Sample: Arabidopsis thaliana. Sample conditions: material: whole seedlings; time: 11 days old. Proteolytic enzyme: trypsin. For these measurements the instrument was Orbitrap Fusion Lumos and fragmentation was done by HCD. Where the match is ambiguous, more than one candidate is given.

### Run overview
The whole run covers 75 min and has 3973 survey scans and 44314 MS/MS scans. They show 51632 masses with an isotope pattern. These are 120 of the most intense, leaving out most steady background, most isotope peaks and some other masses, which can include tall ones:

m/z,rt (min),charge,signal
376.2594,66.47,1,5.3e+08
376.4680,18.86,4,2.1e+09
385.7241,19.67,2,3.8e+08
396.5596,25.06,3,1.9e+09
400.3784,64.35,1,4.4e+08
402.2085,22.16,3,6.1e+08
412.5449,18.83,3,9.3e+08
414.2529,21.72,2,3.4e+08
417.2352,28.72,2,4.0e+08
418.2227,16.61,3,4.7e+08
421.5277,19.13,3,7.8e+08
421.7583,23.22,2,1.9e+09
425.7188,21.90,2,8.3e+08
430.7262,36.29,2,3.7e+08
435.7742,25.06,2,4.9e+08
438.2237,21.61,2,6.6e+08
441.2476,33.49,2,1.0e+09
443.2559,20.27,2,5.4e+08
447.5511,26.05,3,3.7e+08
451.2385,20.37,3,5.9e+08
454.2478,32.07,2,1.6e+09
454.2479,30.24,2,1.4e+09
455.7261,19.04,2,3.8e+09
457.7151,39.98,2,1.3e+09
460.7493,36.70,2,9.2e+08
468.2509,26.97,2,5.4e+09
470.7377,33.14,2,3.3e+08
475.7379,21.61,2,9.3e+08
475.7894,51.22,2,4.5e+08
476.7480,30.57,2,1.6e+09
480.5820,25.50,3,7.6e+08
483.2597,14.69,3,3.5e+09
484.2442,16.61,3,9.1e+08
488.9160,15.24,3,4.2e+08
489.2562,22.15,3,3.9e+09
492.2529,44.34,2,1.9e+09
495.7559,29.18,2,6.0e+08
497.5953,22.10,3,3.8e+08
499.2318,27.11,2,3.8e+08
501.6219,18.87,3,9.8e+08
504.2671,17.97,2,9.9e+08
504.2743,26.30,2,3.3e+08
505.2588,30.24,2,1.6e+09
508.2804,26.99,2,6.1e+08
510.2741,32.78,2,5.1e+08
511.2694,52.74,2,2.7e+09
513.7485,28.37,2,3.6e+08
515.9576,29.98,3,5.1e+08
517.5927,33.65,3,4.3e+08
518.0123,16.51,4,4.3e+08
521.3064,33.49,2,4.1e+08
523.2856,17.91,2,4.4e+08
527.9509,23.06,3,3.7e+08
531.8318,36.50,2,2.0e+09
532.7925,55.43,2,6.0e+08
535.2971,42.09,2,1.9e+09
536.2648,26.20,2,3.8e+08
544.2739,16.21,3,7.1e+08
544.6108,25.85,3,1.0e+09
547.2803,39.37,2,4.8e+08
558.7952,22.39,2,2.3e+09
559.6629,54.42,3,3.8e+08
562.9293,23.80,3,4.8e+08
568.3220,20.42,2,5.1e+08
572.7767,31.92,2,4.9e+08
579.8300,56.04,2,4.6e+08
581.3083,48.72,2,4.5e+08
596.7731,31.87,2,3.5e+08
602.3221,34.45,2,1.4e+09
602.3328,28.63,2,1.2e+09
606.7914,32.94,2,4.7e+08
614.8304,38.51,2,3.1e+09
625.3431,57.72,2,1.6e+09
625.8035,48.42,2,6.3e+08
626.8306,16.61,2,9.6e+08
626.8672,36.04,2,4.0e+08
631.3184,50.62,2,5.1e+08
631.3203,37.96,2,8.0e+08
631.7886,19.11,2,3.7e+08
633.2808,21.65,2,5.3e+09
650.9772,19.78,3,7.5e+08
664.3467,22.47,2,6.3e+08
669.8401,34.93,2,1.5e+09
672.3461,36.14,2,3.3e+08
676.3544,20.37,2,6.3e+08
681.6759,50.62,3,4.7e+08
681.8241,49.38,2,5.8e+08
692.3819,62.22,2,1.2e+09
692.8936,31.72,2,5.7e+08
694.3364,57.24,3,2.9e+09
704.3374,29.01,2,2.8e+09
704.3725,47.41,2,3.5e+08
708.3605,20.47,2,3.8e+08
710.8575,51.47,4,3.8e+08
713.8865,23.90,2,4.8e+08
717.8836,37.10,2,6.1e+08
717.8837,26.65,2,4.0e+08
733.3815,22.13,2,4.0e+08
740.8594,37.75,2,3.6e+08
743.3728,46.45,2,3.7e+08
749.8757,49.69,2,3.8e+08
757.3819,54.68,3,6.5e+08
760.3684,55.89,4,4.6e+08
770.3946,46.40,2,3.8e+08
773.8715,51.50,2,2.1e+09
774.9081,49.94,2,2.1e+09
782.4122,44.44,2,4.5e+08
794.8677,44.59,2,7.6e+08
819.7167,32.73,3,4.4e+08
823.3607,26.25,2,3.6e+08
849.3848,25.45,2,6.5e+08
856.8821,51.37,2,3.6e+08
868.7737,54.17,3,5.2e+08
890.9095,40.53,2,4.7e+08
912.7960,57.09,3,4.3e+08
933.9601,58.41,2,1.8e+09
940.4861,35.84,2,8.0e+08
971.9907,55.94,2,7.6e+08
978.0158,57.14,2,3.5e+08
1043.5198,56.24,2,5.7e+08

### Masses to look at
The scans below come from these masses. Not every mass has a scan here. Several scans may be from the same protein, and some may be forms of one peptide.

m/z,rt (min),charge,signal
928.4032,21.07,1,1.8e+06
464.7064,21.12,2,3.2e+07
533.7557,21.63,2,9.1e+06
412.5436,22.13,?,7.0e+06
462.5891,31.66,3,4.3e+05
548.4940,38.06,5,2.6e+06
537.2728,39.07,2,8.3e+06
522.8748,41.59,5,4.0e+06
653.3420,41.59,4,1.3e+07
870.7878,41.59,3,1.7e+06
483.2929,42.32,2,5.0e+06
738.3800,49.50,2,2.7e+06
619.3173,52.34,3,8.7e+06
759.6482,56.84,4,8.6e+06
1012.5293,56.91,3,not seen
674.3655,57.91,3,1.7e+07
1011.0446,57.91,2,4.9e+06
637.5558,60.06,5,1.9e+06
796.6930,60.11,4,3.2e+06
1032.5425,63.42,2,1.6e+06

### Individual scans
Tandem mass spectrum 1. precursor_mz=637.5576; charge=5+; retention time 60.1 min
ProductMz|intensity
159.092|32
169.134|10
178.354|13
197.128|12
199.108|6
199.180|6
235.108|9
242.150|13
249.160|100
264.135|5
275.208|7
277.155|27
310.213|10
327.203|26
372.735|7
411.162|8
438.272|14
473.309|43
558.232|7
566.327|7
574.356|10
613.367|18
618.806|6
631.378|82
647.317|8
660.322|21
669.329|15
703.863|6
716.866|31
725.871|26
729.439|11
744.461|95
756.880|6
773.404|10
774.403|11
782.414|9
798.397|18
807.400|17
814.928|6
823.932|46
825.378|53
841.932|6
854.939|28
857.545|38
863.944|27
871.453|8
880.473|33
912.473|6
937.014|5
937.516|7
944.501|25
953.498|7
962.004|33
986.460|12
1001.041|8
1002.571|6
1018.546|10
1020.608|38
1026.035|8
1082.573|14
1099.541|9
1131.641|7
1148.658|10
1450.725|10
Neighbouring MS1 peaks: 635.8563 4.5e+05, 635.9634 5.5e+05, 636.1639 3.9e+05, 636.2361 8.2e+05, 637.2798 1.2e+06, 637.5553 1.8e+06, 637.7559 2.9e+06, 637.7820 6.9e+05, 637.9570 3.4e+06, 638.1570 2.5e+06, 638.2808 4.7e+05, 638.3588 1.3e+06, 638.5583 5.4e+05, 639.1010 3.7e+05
Rank 1: YLASDHFTLVDLHTIPVIQYLLGTPTKK
Certainty: 0.99
From: Glutathione S-transferase F6 (GSTF6, P42760)
Peak annotations:
- 169.134: internal-PV-CO
- 197.128: internal-PV
- 199.108: internal-TP
- 242.150: internal-IQ
- 249.160: a(2)
- 275.208: y(2)
- 277.155: b(2)
- 310.213: internal-IPV
- 327.203: internal-PTK
- 372.735: y(7)^2
- 411.162: internal-ASDH
- 438.272: internal-PVIQ
- 473.309: y(4)
- 566.327: y(10)-NH3^2
- 574.356: y(5)
- 613.367: y(6)-H2O
- 631.378: y(6)
- 729.439: y(13)^2
- 744.461: y(7)
- 756.880: b(13)^2
- 798.397: b(14)-H2O^2
- 807.400: b(14)^2
- 854.939: b(15)-H2O^2
- 857.545: y(8)
- 863.944: b(15)^2
- 912.473: b(16)^2
- 962.004: b(17)^2
- 1018.546: b(18)^2
- 1020.608: y(9)
- 1082.573: b(19)^2
- 1131.641: y(10)-NH3
- 1148.658: y(10)

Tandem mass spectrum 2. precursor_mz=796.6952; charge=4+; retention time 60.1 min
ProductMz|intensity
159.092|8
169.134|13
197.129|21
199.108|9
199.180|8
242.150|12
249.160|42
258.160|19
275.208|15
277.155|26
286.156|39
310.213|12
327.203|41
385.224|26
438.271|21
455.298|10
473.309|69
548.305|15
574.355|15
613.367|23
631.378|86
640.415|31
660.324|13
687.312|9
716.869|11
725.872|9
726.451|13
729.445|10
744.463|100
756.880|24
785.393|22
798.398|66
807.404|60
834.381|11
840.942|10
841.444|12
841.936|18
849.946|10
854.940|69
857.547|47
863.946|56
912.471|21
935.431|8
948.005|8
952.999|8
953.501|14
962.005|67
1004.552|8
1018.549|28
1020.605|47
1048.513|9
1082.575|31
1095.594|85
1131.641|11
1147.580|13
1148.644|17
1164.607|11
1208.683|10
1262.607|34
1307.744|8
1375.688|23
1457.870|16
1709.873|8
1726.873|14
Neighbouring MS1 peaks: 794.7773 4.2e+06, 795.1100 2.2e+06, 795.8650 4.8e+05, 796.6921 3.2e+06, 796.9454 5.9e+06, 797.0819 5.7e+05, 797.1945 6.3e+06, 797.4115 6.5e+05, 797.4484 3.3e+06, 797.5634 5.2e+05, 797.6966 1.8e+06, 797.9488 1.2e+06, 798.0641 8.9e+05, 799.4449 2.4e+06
The same neutral mass as scan 1, at another charge and at about the same time. The peaks in common include that scan's y(2), y(4), y(5), y(6), y(7), y(8), y(9) and y(13)^2.
Rank 1: YLASDHFTLVDLHTIPVIQYLLGTPTKK
Certainty: 0.99
From: Glutathione S-transferase F6 (GSTF6, P42760)
Peak annotations:
- 169.134: internal-PV-CO
- 197.129: internal-PV
- 199.108: internal-TP
- 242.150: internal-IQ
- 249.160: a(2)
- 275.208: y(2)
- 277.155: b(2)
- 310.213: internal-IPV
- 327.203: internal-PTK
- 438.271: internal-PVIQ
- 455.298: y(4)-H2O
- 473.309: y(4)
- 574.355: y(5)
- 613.367: y(6)-H2O
- 631.378: y(6)
- 687.312: b(6)
- 726.451: y(7)-H2O
- 729.445: y(13)^2
- 744.463: y(7)
- 756.880: b(13)^2
- 798.398: b(14)-H2O^2
- 807.404: b(14)^2
- 834.381: b(7)
- 854.940: b(15)-H2O^2
- 857.547: y(8)
- 863.946: b(15)^2
- 912.471: b(16)^2
- 935.431: b(8)
- 952.999: b(17)-H2O^2
- 953.501: b(17)-H2O^2 M+1
- 962.005: b(17)^2
- 1018.549: b(18)^2
- 1020.605: y(9)
- 1048.513: b(9)
- 1082.575: b(19)^2
- 1131.641: y(10)-NH3
- 1147.580: b(10)
- 1262.607: b(11)
- 1375.688: b(12)
- 1457.870: y(13)
- 1726.873: b(15)
Another precursor seems to contribute: WVVLPGWDPVVAVR, charge 2, m/z 796.95; its peaks: b(2) 286.156, b(3) 385.224, y(6) 640.415, y(10) 1095.594, y(11) 1208.683, y(12) 1307.744

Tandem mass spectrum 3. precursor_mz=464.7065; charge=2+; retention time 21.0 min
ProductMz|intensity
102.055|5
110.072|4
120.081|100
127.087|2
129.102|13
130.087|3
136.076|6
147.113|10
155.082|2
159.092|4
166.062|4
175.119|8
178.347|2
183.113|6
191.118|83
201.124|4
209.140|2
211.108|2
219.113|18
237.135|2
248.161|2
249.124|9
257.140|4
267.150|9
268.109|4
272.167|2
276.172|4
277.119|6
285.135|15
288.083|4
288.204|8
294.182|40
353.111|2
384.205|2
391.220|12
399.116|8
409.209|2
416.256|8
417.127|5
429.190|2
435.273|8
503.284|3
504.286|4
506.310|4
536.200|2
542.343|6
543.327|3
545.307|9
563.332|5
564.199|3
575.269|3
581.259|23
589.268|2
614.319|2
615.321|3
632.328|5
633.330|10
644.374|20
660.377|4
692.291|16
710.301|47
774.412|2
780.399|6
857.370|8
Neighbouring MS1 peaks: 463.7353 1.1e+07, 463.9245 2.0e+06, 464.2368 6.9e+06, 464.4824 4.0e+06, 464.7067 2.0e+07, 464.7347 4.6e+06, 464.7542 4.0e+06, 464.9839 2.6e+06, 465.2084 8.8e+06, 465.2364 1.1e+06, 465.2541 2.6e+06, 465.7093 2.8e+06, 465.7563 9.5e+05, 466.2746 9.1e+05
Rank 1: AFEDGDFK
Certainty: 0.99
From: Glutathione S-transferase F6 (GSTF6, P42760) (or a close relative)
Peak annotations:
- 102.055: E immonium
- 120.081: F immonium
- 129.102: y(1)-H2O
- 130.087: y(1)-NH3
- 147.113: y(1)
- 191.118: a(2)
- 219.113: b(2)
- 249.124: internal-FE-CO
- 276.172: y(2)-H2O
- 277.119: internal-FE
- 288.083: internal-DGD
- 294.182: y(2)
- 409.209: y(3)
- 417.127: internal-EDGD
- 429.190: y(7)^2
- 581.259: y(5)
- 692.291: y(6)-H2O
- 710.301: y(6)
- 857.370: y(7)

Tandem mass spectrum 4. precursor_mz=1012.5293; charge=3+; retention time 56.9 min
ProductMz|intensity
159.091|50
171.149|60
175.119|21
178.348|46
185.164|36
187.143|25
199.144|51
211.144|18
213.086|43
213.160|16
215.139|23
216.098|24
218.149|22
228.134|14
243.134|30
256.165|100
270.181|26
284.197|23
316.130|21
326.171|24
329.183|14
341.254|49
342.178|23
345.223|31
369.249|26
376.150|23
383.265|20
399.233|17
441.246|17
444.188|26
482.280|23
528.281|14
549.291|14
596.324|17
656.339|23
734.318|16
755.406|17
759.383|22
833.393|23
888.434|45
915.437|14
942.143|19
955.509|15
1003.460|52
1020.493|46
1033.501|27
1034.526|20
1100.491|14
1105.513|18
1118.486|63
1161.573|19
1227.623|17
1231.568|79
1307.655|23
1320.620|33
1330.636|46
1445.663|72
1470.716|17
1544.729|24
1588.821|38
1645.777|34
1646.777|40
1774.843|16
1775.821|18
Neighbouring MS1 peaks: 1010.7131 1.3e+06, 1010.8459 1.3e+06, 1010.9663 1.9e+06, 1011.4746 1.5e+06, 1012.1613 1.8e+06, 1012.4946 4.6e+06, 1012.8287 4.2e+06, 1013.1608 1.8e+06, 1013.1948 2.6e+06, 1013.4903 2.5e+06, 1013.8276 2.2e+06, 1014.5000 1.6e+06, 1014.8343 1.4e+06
Rank 1: LVWEQVLKPLYGMTTDKTVVEEEEAK
Certainty: 0.90
From: Glutathione S-transferase F6 (GSTF6, P42760) (or a close relative)
Peak annotations:
- 159.091: W immonium
- 185.164: a(2)
- 213.160: b(2)
- 218.149: y(2)
- 329.183: y(3)-H2O
- 528.281: b(4)
- 656.339: b(5)
- 734.318: y(6)
- 755.406: b(6)
- 833.393: y(7)
- 1020.493: y(18)^2
- 1033.501: y(9)

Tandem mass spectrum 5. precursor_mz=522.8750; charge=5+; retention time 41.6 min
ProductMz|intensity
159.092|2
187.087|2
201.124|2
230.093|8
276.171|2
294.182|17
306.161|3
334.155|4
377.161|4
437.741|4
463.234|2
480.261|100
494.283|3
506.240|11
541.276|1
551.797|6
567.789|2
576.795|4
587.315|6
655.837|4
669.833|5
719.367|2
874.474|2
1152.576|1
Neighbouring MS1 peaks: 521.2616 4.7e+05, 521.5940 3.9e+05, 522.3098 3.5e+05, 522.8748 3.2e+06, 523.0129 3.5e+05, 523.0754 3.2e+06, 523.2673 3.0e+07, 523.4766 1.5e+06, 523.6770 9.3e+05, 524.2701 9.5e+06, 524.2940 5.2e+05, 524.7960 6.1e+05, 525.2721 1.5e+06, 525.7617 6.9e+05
Rank 1: LFDERPHVSAWVADITSRPSAQK
Certainty: 0.90
From: Glutathione S-transferase F6 (GSTF6, P42760)
Peak annotations:
- 159.092: W immonium
- 437.741: y(8)^2
- 494.283: y(9)^2
- 541.276: b(9)^2
- 551.797: y(10)^2
- 567.789: b(10)-H2O^2
- 576.795: b(10)^2
- 587.315: y(11)^2
- 669.833: b(11)^2
- 719.367: b(12)^2
- 874.474: y(8)
- 1152.576: b(10)

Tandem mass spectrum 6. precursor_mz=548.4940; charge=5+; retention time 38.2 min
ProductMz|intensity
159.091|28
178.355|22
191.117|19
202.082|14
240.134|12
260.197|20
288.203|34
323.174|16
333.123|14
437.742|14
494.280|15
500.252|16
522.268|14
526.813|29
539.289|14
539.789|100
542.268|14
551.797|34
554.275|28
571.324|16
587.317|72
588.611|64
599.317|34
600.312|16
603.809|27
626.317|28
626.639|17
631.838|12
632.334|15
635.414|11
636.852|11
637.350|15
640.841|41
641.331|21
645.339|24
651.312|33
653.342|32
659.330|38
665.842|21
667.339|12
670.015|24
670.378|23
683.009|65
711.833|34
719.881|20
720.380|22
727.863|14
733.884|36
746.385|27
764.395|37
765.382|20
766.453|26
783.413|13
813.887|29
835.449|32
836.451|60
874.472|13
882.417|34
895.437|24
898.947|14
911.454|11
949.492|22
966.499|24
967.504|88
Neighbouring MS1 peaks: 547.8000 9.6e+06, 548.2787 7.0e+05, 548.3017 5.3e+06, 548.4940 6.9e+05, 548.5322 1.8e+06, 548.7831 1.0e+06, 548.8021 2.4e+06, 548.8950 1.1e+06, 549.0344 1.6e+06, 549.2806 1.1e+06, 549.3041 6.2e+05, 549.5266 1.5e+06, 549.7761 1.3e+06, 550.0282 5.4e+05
Against scan 5, this peptide measures about 128.10 Da heavier. Shared peaks include scan 5's y(8), y(8)^2, y(9)^2, y(10)^2 and y(11)^2. Moved by the same mass, divided by the ion's charge: scan 5's b(10)^2 to 640.841 (b(11)^2 here), b(11)^2 to 733.884 (b(12)^2 here), b(12)^2 to 783.413 (b(13)^2 here).
Rank 1: KLFDERPHVSAWVADITSRPSAQK
Certainty: 0.90
From: Glutathione S-transferase F6 (GSTF6, P42760)
Peak annotations:
- 159.091: W immonium
- 437.742: y(8)^2
- 494.280: y(9)^2
- 551.797: y(10)^2
- 587.317: y(11)^2
- 631.838: b(11)-H2O^2
- 632.334: b(11)-NH3^2
- 636.852: y(12)^2
- 637.350: y(12)^2 M+1
- 640.841: b(11)^2
- 733.884: b(12)^2
- 783.413: b(13)^2
- 874.472: y(8)
- 966.499: y(18)-H2O^2
Another precursor seems to contribute: NSMLEAFER, charge 2, m/z 548.76; its peaks: b(2) 202.082, b(3) 333.123, y(4) 522.268, y(5) 651.312, y(6) 764.395, y(7) 895.437

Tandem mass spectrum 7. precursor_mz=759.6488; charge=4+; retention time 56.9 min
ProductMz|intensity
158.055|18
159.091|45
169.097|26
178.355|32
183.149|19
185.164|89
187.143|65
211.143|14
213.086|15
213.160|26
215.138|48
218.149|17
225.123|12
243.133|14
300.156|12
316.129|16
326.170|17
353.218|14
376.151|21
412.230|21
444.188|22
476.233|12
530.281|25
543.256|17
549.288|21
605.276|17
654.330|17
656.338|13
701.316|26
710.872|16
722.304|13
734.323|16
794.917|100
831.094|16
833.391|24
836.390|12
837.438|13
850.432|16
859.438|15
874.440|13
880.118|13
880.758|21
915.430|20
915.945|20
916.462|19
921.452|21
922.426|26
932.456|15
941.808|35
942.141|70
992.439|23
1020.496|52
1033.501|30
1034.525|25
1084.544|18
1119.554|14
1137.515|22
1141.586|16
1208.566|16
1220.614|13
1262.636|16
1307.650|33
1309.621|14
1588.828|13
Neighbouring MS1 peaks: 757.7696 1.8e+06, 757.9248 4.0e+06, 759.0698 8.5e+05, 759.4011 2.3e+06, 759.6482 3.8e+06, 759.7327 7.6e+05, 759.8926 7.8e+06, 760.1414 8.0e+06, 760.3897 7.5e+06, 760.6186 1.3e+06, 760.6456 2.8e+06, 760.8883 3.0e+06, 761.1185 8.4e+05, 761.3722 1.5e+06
Same neutral mass as scan 4, in a different charge state and at about the same time. Shared peaks include that scan's b(2), b(5), y(2), y(6), y(7), y(9) and y(18)^2.
Rank 1: LVWEQVLKPLYGMTTDKTVVEEEEAK
Certainty: 0.90
From: Glutathione S-transferase F6 (GSTF6, P42760) (or a close relative)
Peak annotations:
- 159.091: W immonium
- 185.164: a(2)
- 213.160: b(2)
- 218.149: y(2)
- 444.188: internal-WEQ
- 476.233: y(4)
- 543.256: internal-VWEQ
- 605.276: y(5)
- 656.338: b(5)
- 734.323: y(6)
- 833.391: y(7)
- 915.430: y(16)^2
- 932.456: y(8)
- 941.808: y(24)^3
- 942.141: y(24)^3 M+1
- 1020.496: y(18)^2
- 1033.501: y(9)
- 1084.544: y(19)^2

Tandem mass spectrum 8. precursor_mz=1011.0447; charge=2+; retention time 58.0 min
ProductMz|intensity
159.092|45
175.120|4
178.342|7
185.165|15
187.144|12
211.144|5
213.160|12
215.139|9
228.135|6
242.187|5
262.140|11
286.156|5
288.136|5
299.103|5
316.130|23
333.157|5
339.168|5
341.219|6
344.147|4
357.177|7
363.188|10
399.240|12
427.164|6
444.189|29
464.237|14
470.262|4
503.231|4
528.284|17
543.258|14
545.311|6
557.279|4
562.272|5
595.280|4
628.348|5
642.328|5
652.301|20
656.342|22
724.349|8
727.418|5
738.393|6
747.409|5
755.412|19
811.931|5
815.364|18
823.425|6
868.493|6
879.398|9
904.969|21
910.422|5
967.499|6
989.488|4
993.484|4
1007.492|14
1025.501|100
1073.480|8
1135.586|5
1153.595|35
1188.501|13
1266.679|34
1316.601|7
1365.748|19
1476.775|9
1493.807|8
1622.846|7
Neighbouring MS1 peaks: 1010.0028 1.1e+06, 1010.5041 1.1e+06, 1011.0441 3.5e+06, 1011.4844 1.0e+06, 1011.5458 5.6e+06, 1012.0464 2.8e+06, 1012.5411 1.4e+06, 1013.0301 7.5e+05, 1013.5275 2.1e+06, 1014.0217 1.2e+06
Against scan 4, the neutral mass is about 1014.49 Da lighter. Shared peaks include that scan's b(2), b(4), b(5) and b(6).
Rank 1: LVWEQVLKPLYGMTTDK
Certainty: 0.99
From: Glutathione S-transferase F6 (GSTF6, P42760) (or a close relative)
Peak annotations:
- 159.092: W immonium
- 185.165: a(2)
- 211.144: internal-PL
- 213.160: b(2)
- 228.135: internal-QV
- 242.187: internal-LK
- 262.140: y(2)
- 286.156: internal-VW
- 288.136: internal-WE-CO
- 316.130: internal-WE
- 339.168: internal-EQV-H2O
- 341.219: internal-QVL
- 357.177: internal-EQV
- 363.188: y(3)
- 399.240: b(3)
- 444.189: internal-WEQ
- 464.237: y(4)
- 470.262: internal-EQVL
- 528.284: b(4)
- 543.258: internal-VWEQ
- 562.272: internal-PLYGM
- 595.280: y(5)
- 628.348: a(5)
- 652.301: y(6)
- 656.342: b(5)
- 727.418: a(6)
- 747.409: y(13)^2
- 755.412: b(6)
- 811.931: y(14)^2
- 815.364: y(7)
- 868.493: b(7)
- 904.969: y(15)^2
- 1007.492: y(9)-H2O
- 1025.501: y(9)
- 1135.586: y(10)-H2O
- 1153.595: y(10)
- 1266.679: y(11)
- 1365.748: y(12)
- 1476.775: y(13)-NH3
- 1493.807: y(13)
- 1622.846: y(14)
Another precursor seems to contribute: TIIDDFKDYADLC[+57.0215]FER, charge 2, m/z 1010.97; its peaks: y(1) 175.120, b(2) 215.139, y(5) 724.349, y(8) 1073.480, y(9) 1188.501, y(10) 1316.601

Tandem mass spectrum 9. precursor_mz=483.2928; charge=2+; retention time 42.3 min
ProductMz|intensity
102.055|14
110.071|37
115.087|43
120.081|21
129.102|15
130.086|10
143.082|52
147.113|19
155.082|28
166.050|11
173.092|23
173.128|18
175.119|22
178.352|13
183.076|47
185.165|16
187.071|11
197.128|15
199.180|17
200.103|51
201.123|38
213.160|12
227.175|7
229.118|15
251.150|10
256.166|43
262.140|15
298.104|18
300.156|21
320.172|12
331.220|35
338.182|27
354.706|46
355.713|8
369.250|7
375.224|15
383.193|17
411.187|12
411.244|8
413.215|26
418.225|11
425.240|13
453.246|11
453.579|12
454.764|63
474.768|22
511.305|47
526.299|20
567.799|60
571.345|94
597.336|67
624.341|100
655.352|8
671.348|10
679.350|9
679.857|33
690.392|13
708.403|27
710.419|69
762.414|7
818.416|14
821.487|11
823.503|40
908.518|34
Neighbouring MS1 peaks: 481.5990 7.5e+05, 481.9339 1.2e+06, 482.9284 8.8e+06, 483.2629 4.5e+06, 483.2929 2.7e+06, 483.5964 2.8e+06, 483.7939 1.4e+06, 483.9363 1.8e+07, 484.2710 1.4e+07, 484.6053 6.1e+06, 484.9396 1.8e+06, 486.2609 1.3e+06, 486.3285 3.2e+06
Rank 1: [+43.0058]-VLIALHEK
Certainty: 0.85
From: Glutathione S-transferase F6 (GSTF6, P42760) (or a close relative)
Peak annotations:
- 102.055: E immonium
- 110.071: H immonium
- 115.087: a(1)
- 129.102: y(1)-H2O
- 130.086: y(1)-NH3
- 143.082: b(1)
- 147.113: y(1)
- 256.166: b(2)
- 355.713: y(6)^2
- 369.250: b(3)
- 413.215: y(3)
- 526.299: y(4)
- 597.336: y(5)
- 710.419: y(6)
- 823.503: y(7)

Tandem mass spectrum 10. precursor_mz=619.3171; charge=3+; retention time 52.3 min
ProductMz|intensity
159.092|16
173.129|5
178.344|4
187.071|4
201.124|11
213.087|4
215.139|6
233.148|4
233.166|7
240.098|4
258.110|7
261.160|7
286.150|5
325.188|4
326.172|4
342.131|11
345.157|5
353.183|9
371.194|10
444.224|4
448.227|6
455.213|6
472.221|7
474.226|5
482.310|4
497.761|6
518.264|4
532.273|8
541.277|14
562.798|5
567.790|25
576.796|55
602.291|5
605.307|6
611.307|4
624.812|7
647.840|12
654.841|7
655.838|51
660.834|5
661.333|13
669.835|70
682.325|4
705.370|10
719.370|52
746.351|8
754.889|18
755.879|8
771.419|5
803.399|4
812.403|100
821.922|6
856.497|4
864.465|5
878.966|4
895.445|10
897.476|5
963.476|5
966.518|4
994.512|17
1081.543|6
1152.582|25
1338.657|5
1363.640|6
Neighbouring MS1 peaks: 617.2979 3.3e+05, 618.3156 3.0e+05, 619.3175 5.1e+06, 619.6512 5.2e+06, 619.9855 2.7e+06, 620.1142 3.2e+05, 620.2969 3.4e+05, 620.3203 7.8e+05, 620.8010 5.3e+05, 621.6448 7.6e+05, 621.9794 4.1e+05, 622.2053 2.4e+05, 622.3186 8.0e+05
Compared with scan 5, this peptide measures about 754.41 Da lighter. Shared peaks include that scan's b(9)^2, b(10), b(10)^2, b(11)^2 and b(12)^2.
Rank 1: LFDERPHVSAWVADIT
Certainty: 0.99
From: Glutathione S-transferase F6 (GSTF6, P42760) (or a close relative)
Peak annotations:
- 159.092: W immonium
- 187.071: internal-AD
- 215.139: y(2)-H2O
- 233.148: y(2)
- 233.166: a(2)
- 261.160: b(2)
- 286.150: internal-ER
- 345.157: internal-SAW
- 444.224: internal-VSAW
- 448.227: b(7)^2
- 472.221: internal-WVAD
- 497.761: b(8)^2
- 532.273: b(9)-H2O^2
- 541.277: b(9)^2
- 567.790: b(10)-H2O^2
- 576.796: b(10)^2
- 660.834: b(11)-H2O^2
- 661.333: b(5)
- 669.835: b(11)^2
- 719.370: b(12)^2
- 754.889: b(13)^2
- 803.399: b(14)-H2O^2
- 812.403: b(14)^2
- 895.445: b(7)
- 966.518: a(8)
- 994.512: b(8)
- 1081.543: b(9)
- 1152.582: b(10)
- 1338.657: b(11)

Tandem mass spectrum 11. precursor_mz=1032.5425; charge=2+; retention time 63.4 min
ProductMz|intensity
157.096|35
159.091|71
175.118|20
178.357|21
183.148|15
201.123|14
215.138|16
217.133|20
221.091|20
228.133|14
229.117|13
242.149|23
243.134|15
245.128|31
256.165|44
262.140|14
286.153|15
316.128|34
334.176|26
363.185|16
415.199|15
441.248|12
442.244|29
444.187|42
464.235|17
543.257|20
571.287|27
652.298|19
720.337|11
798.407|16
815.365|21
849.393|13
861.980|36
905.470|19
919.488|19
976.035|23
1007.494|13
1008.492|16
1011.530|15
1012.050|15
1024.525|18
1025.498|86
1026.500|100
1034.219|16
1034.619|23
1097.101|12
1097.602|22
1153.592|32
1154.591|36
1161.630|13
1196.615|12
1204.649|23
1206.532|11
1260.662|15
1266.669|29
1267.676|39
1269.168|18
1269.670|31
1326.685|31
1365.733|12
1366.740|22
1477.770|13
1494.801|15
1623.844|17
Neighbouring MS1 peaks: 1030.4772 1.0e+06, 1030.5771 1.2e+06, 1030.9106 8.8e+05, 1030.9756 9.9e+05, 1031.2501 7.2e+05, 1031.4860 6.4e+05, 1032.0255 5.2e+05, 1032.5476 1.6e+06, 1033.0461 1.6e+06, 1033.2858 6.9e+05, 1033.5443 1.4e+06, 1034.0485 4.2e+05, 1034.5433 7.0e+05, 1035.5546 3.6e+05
Against scan 8, this peptide measures about 43.00 Da heavier. Recurring here: scan 8's y(3), y(4), y(6), y(7), y(9), y(10), y(11) and y(12). Shifted by that mass: that scan's b(3) to 442.244, b(4) to 571.287, b(6) to 798.407.
Rank 1: [+43.0058]-LVWEQVLKPLYGMTTDK
Certainty: 0.90
From: Glutathione S-transferase F6 (GSTF6, P42760) (or a close relative)
Peak annotations:
- 157.096: b(1)
- 159.091: W immonium
- 256.165: b(2)
- 262.140: y(2)
- 334.176: internal-LYG
- 363.185: y(3)
- 415.199: internal-VWE
- 442.244: b(3)
- 444.187: internal-WEQ
- 464.235: y(4)
- 543.257: internal-VWEQ
- 571.287: b(4)
- 652.298: y(6)
- 798.407: b(6)
- 815.365: y(7)
- 1007.494: y(9)-H2O
- 1008.492: y(9)-H2O M+1
- 1025.498: y(9)
- 1026.500: y(9) M+1
- 1153.592: y(10)
- 1154.591: y(10) M+1
- 1266.669: y(11)
- 1267.676: y(11) M+1
- 1365.733: y(12)

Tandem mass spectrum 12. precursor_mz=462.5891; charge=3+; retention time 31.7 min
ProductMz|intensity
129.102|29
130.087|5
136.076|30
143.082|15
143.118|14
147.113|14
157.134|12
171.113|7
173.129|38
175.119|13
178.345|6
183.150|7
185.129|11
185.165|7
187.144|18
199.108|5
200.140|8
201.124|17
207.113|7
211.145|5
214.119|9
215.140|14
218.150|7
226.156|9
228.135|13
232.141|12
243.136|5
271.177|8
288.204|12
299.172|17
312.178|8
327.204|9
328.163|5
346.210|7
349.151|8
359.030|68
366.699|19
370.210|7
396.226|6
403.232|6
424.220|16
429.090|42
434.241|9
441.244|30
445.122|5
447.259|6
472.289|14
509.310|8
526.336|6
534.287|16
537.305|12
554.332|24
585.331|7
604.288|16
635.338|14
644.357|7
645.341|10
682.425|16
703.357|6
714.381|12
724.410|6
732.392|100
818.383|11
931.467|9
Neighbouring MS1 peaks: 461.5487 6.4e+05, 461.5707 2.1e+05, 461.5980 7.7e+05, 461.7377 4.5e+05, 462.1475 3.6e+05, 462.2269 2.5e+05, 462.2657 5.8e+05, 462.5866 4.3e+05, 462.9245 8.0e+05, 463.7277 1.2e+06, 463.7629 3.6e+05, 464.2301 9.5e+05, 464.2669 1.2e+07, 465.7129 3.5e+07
Rank 1: [+43.0058]-LAKVLDVYEHR
Certainty: 0.45
Next best: LAK[+43.0058]VLDVYEHR, 0.20
These differ only in where the modification sits.
From: Glutathione S-transferase F6 (GSTF6, P42760) (or a close relative), if the peptide is right
Peak annotations under the best match:
- 129.102: a(1)
- 136.076: Y immonium
- 175.119: y(1)
- 200.140: a(2)
- 228.135: b(2)
- 312.178: y(2)
- 604.288: y(4)
- 703.357: y(5)
- 818.383: y(6)
- 931.467: y(7)

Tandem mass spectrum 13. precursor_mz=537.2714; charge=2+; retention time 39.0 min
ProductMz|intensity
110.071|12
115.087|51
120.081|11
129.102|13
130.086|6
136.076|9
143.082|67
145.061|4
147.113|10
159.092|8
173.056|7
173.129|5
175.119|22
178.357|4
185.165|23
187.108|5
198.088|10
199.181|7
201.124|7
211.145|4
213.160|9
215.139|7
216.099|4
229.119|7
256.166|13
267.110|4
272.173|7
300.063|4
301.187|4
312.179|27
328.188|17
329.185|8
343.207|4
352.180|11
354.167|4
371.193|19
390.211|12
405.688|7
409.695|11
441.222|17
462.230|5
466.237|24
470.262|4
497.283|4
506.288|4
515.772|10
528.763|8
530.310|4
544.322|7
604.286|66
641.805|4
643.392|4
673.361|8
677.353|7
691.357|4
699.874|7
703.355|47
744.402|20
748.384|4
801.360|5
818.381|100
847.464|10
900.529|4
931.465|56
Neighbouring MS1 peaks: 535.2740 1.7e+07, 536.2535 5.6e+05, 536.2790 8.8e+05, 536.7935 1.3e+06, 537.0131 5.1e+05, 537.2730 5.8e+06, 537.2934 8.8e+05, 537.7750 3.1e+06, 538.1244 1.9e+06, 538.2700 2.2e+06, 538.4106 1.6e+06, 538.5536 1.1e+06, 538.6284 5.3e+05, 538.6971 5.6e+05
Rank 1: [+43.0058]-VLDVYEHR
Certainty: 0.80
From: Glutathione S-transferase F6 (GSTF6, P42760) (or a close relative), if the peptide is right
Peak annotations:
- 110.071: H immonium
- 115.087: a(1)
- 136.076: Y immonium
- 143.082: b(1)
- 175.119: y(1)
- 201.124: internal-LD-CO
- 229.119: internal-LD
- 256.166: b(2)
- 267.110: internal-EH
- 312.179: y(2)
- 328.188: internal-LDV
- 352.180: y(5)^2
- 371.193: b(3)
- 409.695: y(6)^2
- 441.222: y(3)
- 466.237: y(7)^2
- 470.262: b(4)
- 528.763: precursor-NH3^2
- 604.286: y(4)
- 703.355: y(5)
- 801.360: y(6)-NH3
- 818.381: y(6)
- 931.465: y(7)

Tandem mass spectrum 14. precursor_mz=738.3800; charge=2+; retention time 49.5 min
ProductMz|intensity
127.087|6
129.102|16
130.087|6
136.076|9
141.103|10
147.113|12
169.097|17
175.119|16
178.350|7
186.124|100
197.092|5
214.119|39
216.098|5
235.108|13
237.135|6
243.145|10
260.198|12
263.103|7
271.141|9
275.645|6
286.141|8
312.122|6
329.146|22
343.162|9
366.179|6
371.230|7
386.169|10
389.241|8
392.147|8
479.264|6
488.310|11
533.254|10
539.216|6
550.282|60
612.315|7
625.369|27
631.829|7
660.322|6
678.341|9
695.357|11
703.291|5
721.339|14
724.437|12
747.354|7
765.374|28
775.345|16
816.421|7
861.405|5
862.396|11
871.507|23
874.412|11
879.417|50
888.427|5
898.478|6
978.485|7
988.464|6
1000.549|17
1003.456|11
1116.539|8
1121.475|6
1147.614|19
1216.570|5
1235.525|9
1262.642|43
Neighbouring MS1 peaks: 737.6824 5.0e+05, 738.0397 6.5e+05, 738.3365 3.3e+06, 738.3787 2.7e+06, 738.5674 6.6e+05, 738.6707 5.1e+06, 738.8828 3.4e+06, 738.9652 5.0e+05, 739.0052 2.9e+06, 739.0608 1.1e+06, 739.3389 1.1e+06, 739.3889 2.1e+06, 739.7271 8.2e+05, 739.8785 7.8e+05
Rank 1: NVDFEFVHVELK
Certainty: 0.99
From: Glutathione S-transferase F6 (GSTF6, P42760)
Peak annotations:
- 129.102: y(1)-H2O
- 130.087: y(1)-NH3
- 147.113: y(1)
- 186.124: a(2)
- 197.092: b(2)-NH3
- 214.119: b(2)
- 235.108: internal-DF-CO
- 237.135: internal-VH
- 260.198: y(2)
- 263.103: internal-DF
- 312.122: b(3)-NH3
- 329.146: b(3)
- 366.179: internal-HVE
- 371.230: y(3)-H2O
- 389.241: y(3)
- 392.147: internal-DFE
- 479.264: internal-HVEL
- 488.310: y(4)
- 539.216: internal-DFEF
- 625.369: y(5)
- 631.829: y(10)^2
- 724.437: y(6)
- 871.507: y(7)
- 988.464: b(8)
- 1000.549: y(8)
- 1147.614: y(9)
- 1216.570: b(10)
- 1262.642: y(10)

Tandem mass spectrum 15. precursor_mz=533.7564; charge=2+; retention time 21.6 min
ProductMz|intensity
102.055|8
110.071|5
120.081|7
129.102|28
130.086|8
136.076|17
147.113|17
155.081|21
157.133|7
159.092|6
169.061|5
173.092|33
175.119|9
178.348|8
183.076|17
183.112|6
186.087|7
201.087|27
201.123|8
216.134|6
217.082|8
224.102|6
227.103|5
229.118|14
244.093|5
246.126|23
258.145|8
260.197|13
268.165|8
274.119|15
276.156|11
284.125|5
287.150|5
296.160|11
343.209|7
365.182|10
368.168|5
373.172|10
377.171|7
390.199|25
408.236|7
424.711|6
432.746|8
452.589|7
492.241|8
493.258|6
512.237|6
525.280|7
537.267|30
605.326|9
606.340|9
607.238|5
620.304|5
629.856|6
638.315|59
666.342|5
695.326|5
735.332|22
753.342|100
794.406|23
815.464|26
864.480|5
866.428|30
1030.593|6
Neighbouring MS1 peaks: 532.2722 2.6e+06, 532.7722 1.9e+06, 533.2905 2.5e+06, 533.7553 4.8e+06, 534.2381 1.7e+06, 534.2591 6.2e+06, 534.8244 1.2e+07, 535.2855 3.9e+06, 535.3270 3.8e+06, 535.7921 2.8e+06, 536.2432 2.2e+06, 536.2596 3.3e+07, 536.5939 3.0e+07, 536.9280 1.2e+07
Rank 1: EALDTFNEK
Certainty: 0.99
From: Transcriptional activator (DUF662) (F8J2_90, Q9LF99)
Peak annotations:
- 102.055: a(1)
- 120.081: F immonium
- 129.102: y(1)-H2O
- 130.086: y(1)-NH3
- 147.113: y(1)
- 173.092: a(2)
- 183.076: b(2)-H2O
- 201.087: b(2)
- 201.123: internal-LD-CO
- 217.082: internal-DT
- 229.118: internal-LD
- 244.093: internal-NE
- 258.145: y(2)-H2O
- 276.156: y(2)
- 296.160: b(3)-H2O
- 368.168: y(6)-H2O^2
- 373.172: y(3)-NH3
- 377.171: y(6)^2
- 390.199: y(3)
- 424.711: y(7)-H2O^2
- 512.237: b(5)-H2O
- 537.267: y(4)
- 620.304: y(5)-H2O
- 638.315: y(5)
- 735.332: y(6)-H2O
- 753.342: y(6)
- 866.428: y(7)

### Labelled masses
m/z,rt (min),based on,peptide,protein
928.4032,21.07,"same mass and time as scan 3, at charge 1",AFEDGDFK,GSTF6 (or a close relative)
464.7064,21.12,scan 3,AFEDGDFK,GSTF6 (or a close relative)
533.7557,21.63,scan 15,EALDTFNEK,Transcriptional activator (DUF662) (Q9LF99)
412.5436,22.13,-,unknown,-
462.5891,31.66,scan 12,[+43.0058]-LAKVLDVYEHR (only a guess),"GSTF6 (or a close relative), if the peptide is right"
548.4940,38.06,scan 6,KLFDERPHVSAWVADITSRPSAQK,GSTF6
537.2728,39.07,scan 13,[+43.0058]-VLDVYEHR (uncertain),"GSTF6 (or a close relative), if the peptide is right"
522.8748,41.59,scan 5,LFDERPHVSAWVADITSRPSAQK,GSTF6
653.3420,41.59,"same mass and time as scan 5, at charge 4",LFDERPHVSAWVADITSRPSAQK,GSTF6
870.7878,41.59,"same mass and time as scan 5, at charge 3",LFDERPHVSAWVADITSRPSAQK,GSTF6
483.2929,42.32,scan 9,[+43.0058]-VLIALHEK,GSTF6 (or a close relative)
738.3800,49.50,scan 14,NVDFEFVHVELK,GSTF6
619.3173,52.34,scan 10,LFDERPHVSAWVADIT,GSTF6 (or a close relative)
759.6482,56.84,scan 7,LVWEQVLKPLYGMTTDKTVVEEEEAK,GSTF6 (or a close relative)
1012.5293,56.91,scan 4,LVWEQVLKPLYGMTTDKTVVEEEEAK,GSTF6 (or a close relative)
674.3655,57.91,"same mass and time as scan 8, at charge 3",LVWEQVLKPLYGMTTDK,GSTF6 (or a close relative)
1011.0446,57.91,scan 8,LVWEQVLKPLYGMTTDK,GSTF6 (or a close relative)
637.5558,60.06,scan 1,YLASDHFTLVDLHTIPVIQYLLGTPTKK,GSTF6
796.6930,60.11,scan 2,YLASDHFTLVDLHTIPVIQYLLGTPTKK,GSTF6
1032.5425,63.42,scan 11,[+43.0058]-LVWEQVLKPLYGMTTDK,GSTF6 (or a close relative)

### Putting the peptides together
- Scans 1, 2, 3, 4, 5, 6, 7, 8, 9, 10, 11 and 14: 9 peptides of Glutathione S-transferase F6 (GSTF6, P42760). These scans cover residues 18-37, 57-64, 114-139 and 156-206 of its 208 residues. 5 of the peptides could also come from a close relative. Scans 12 and 13 may belong here too.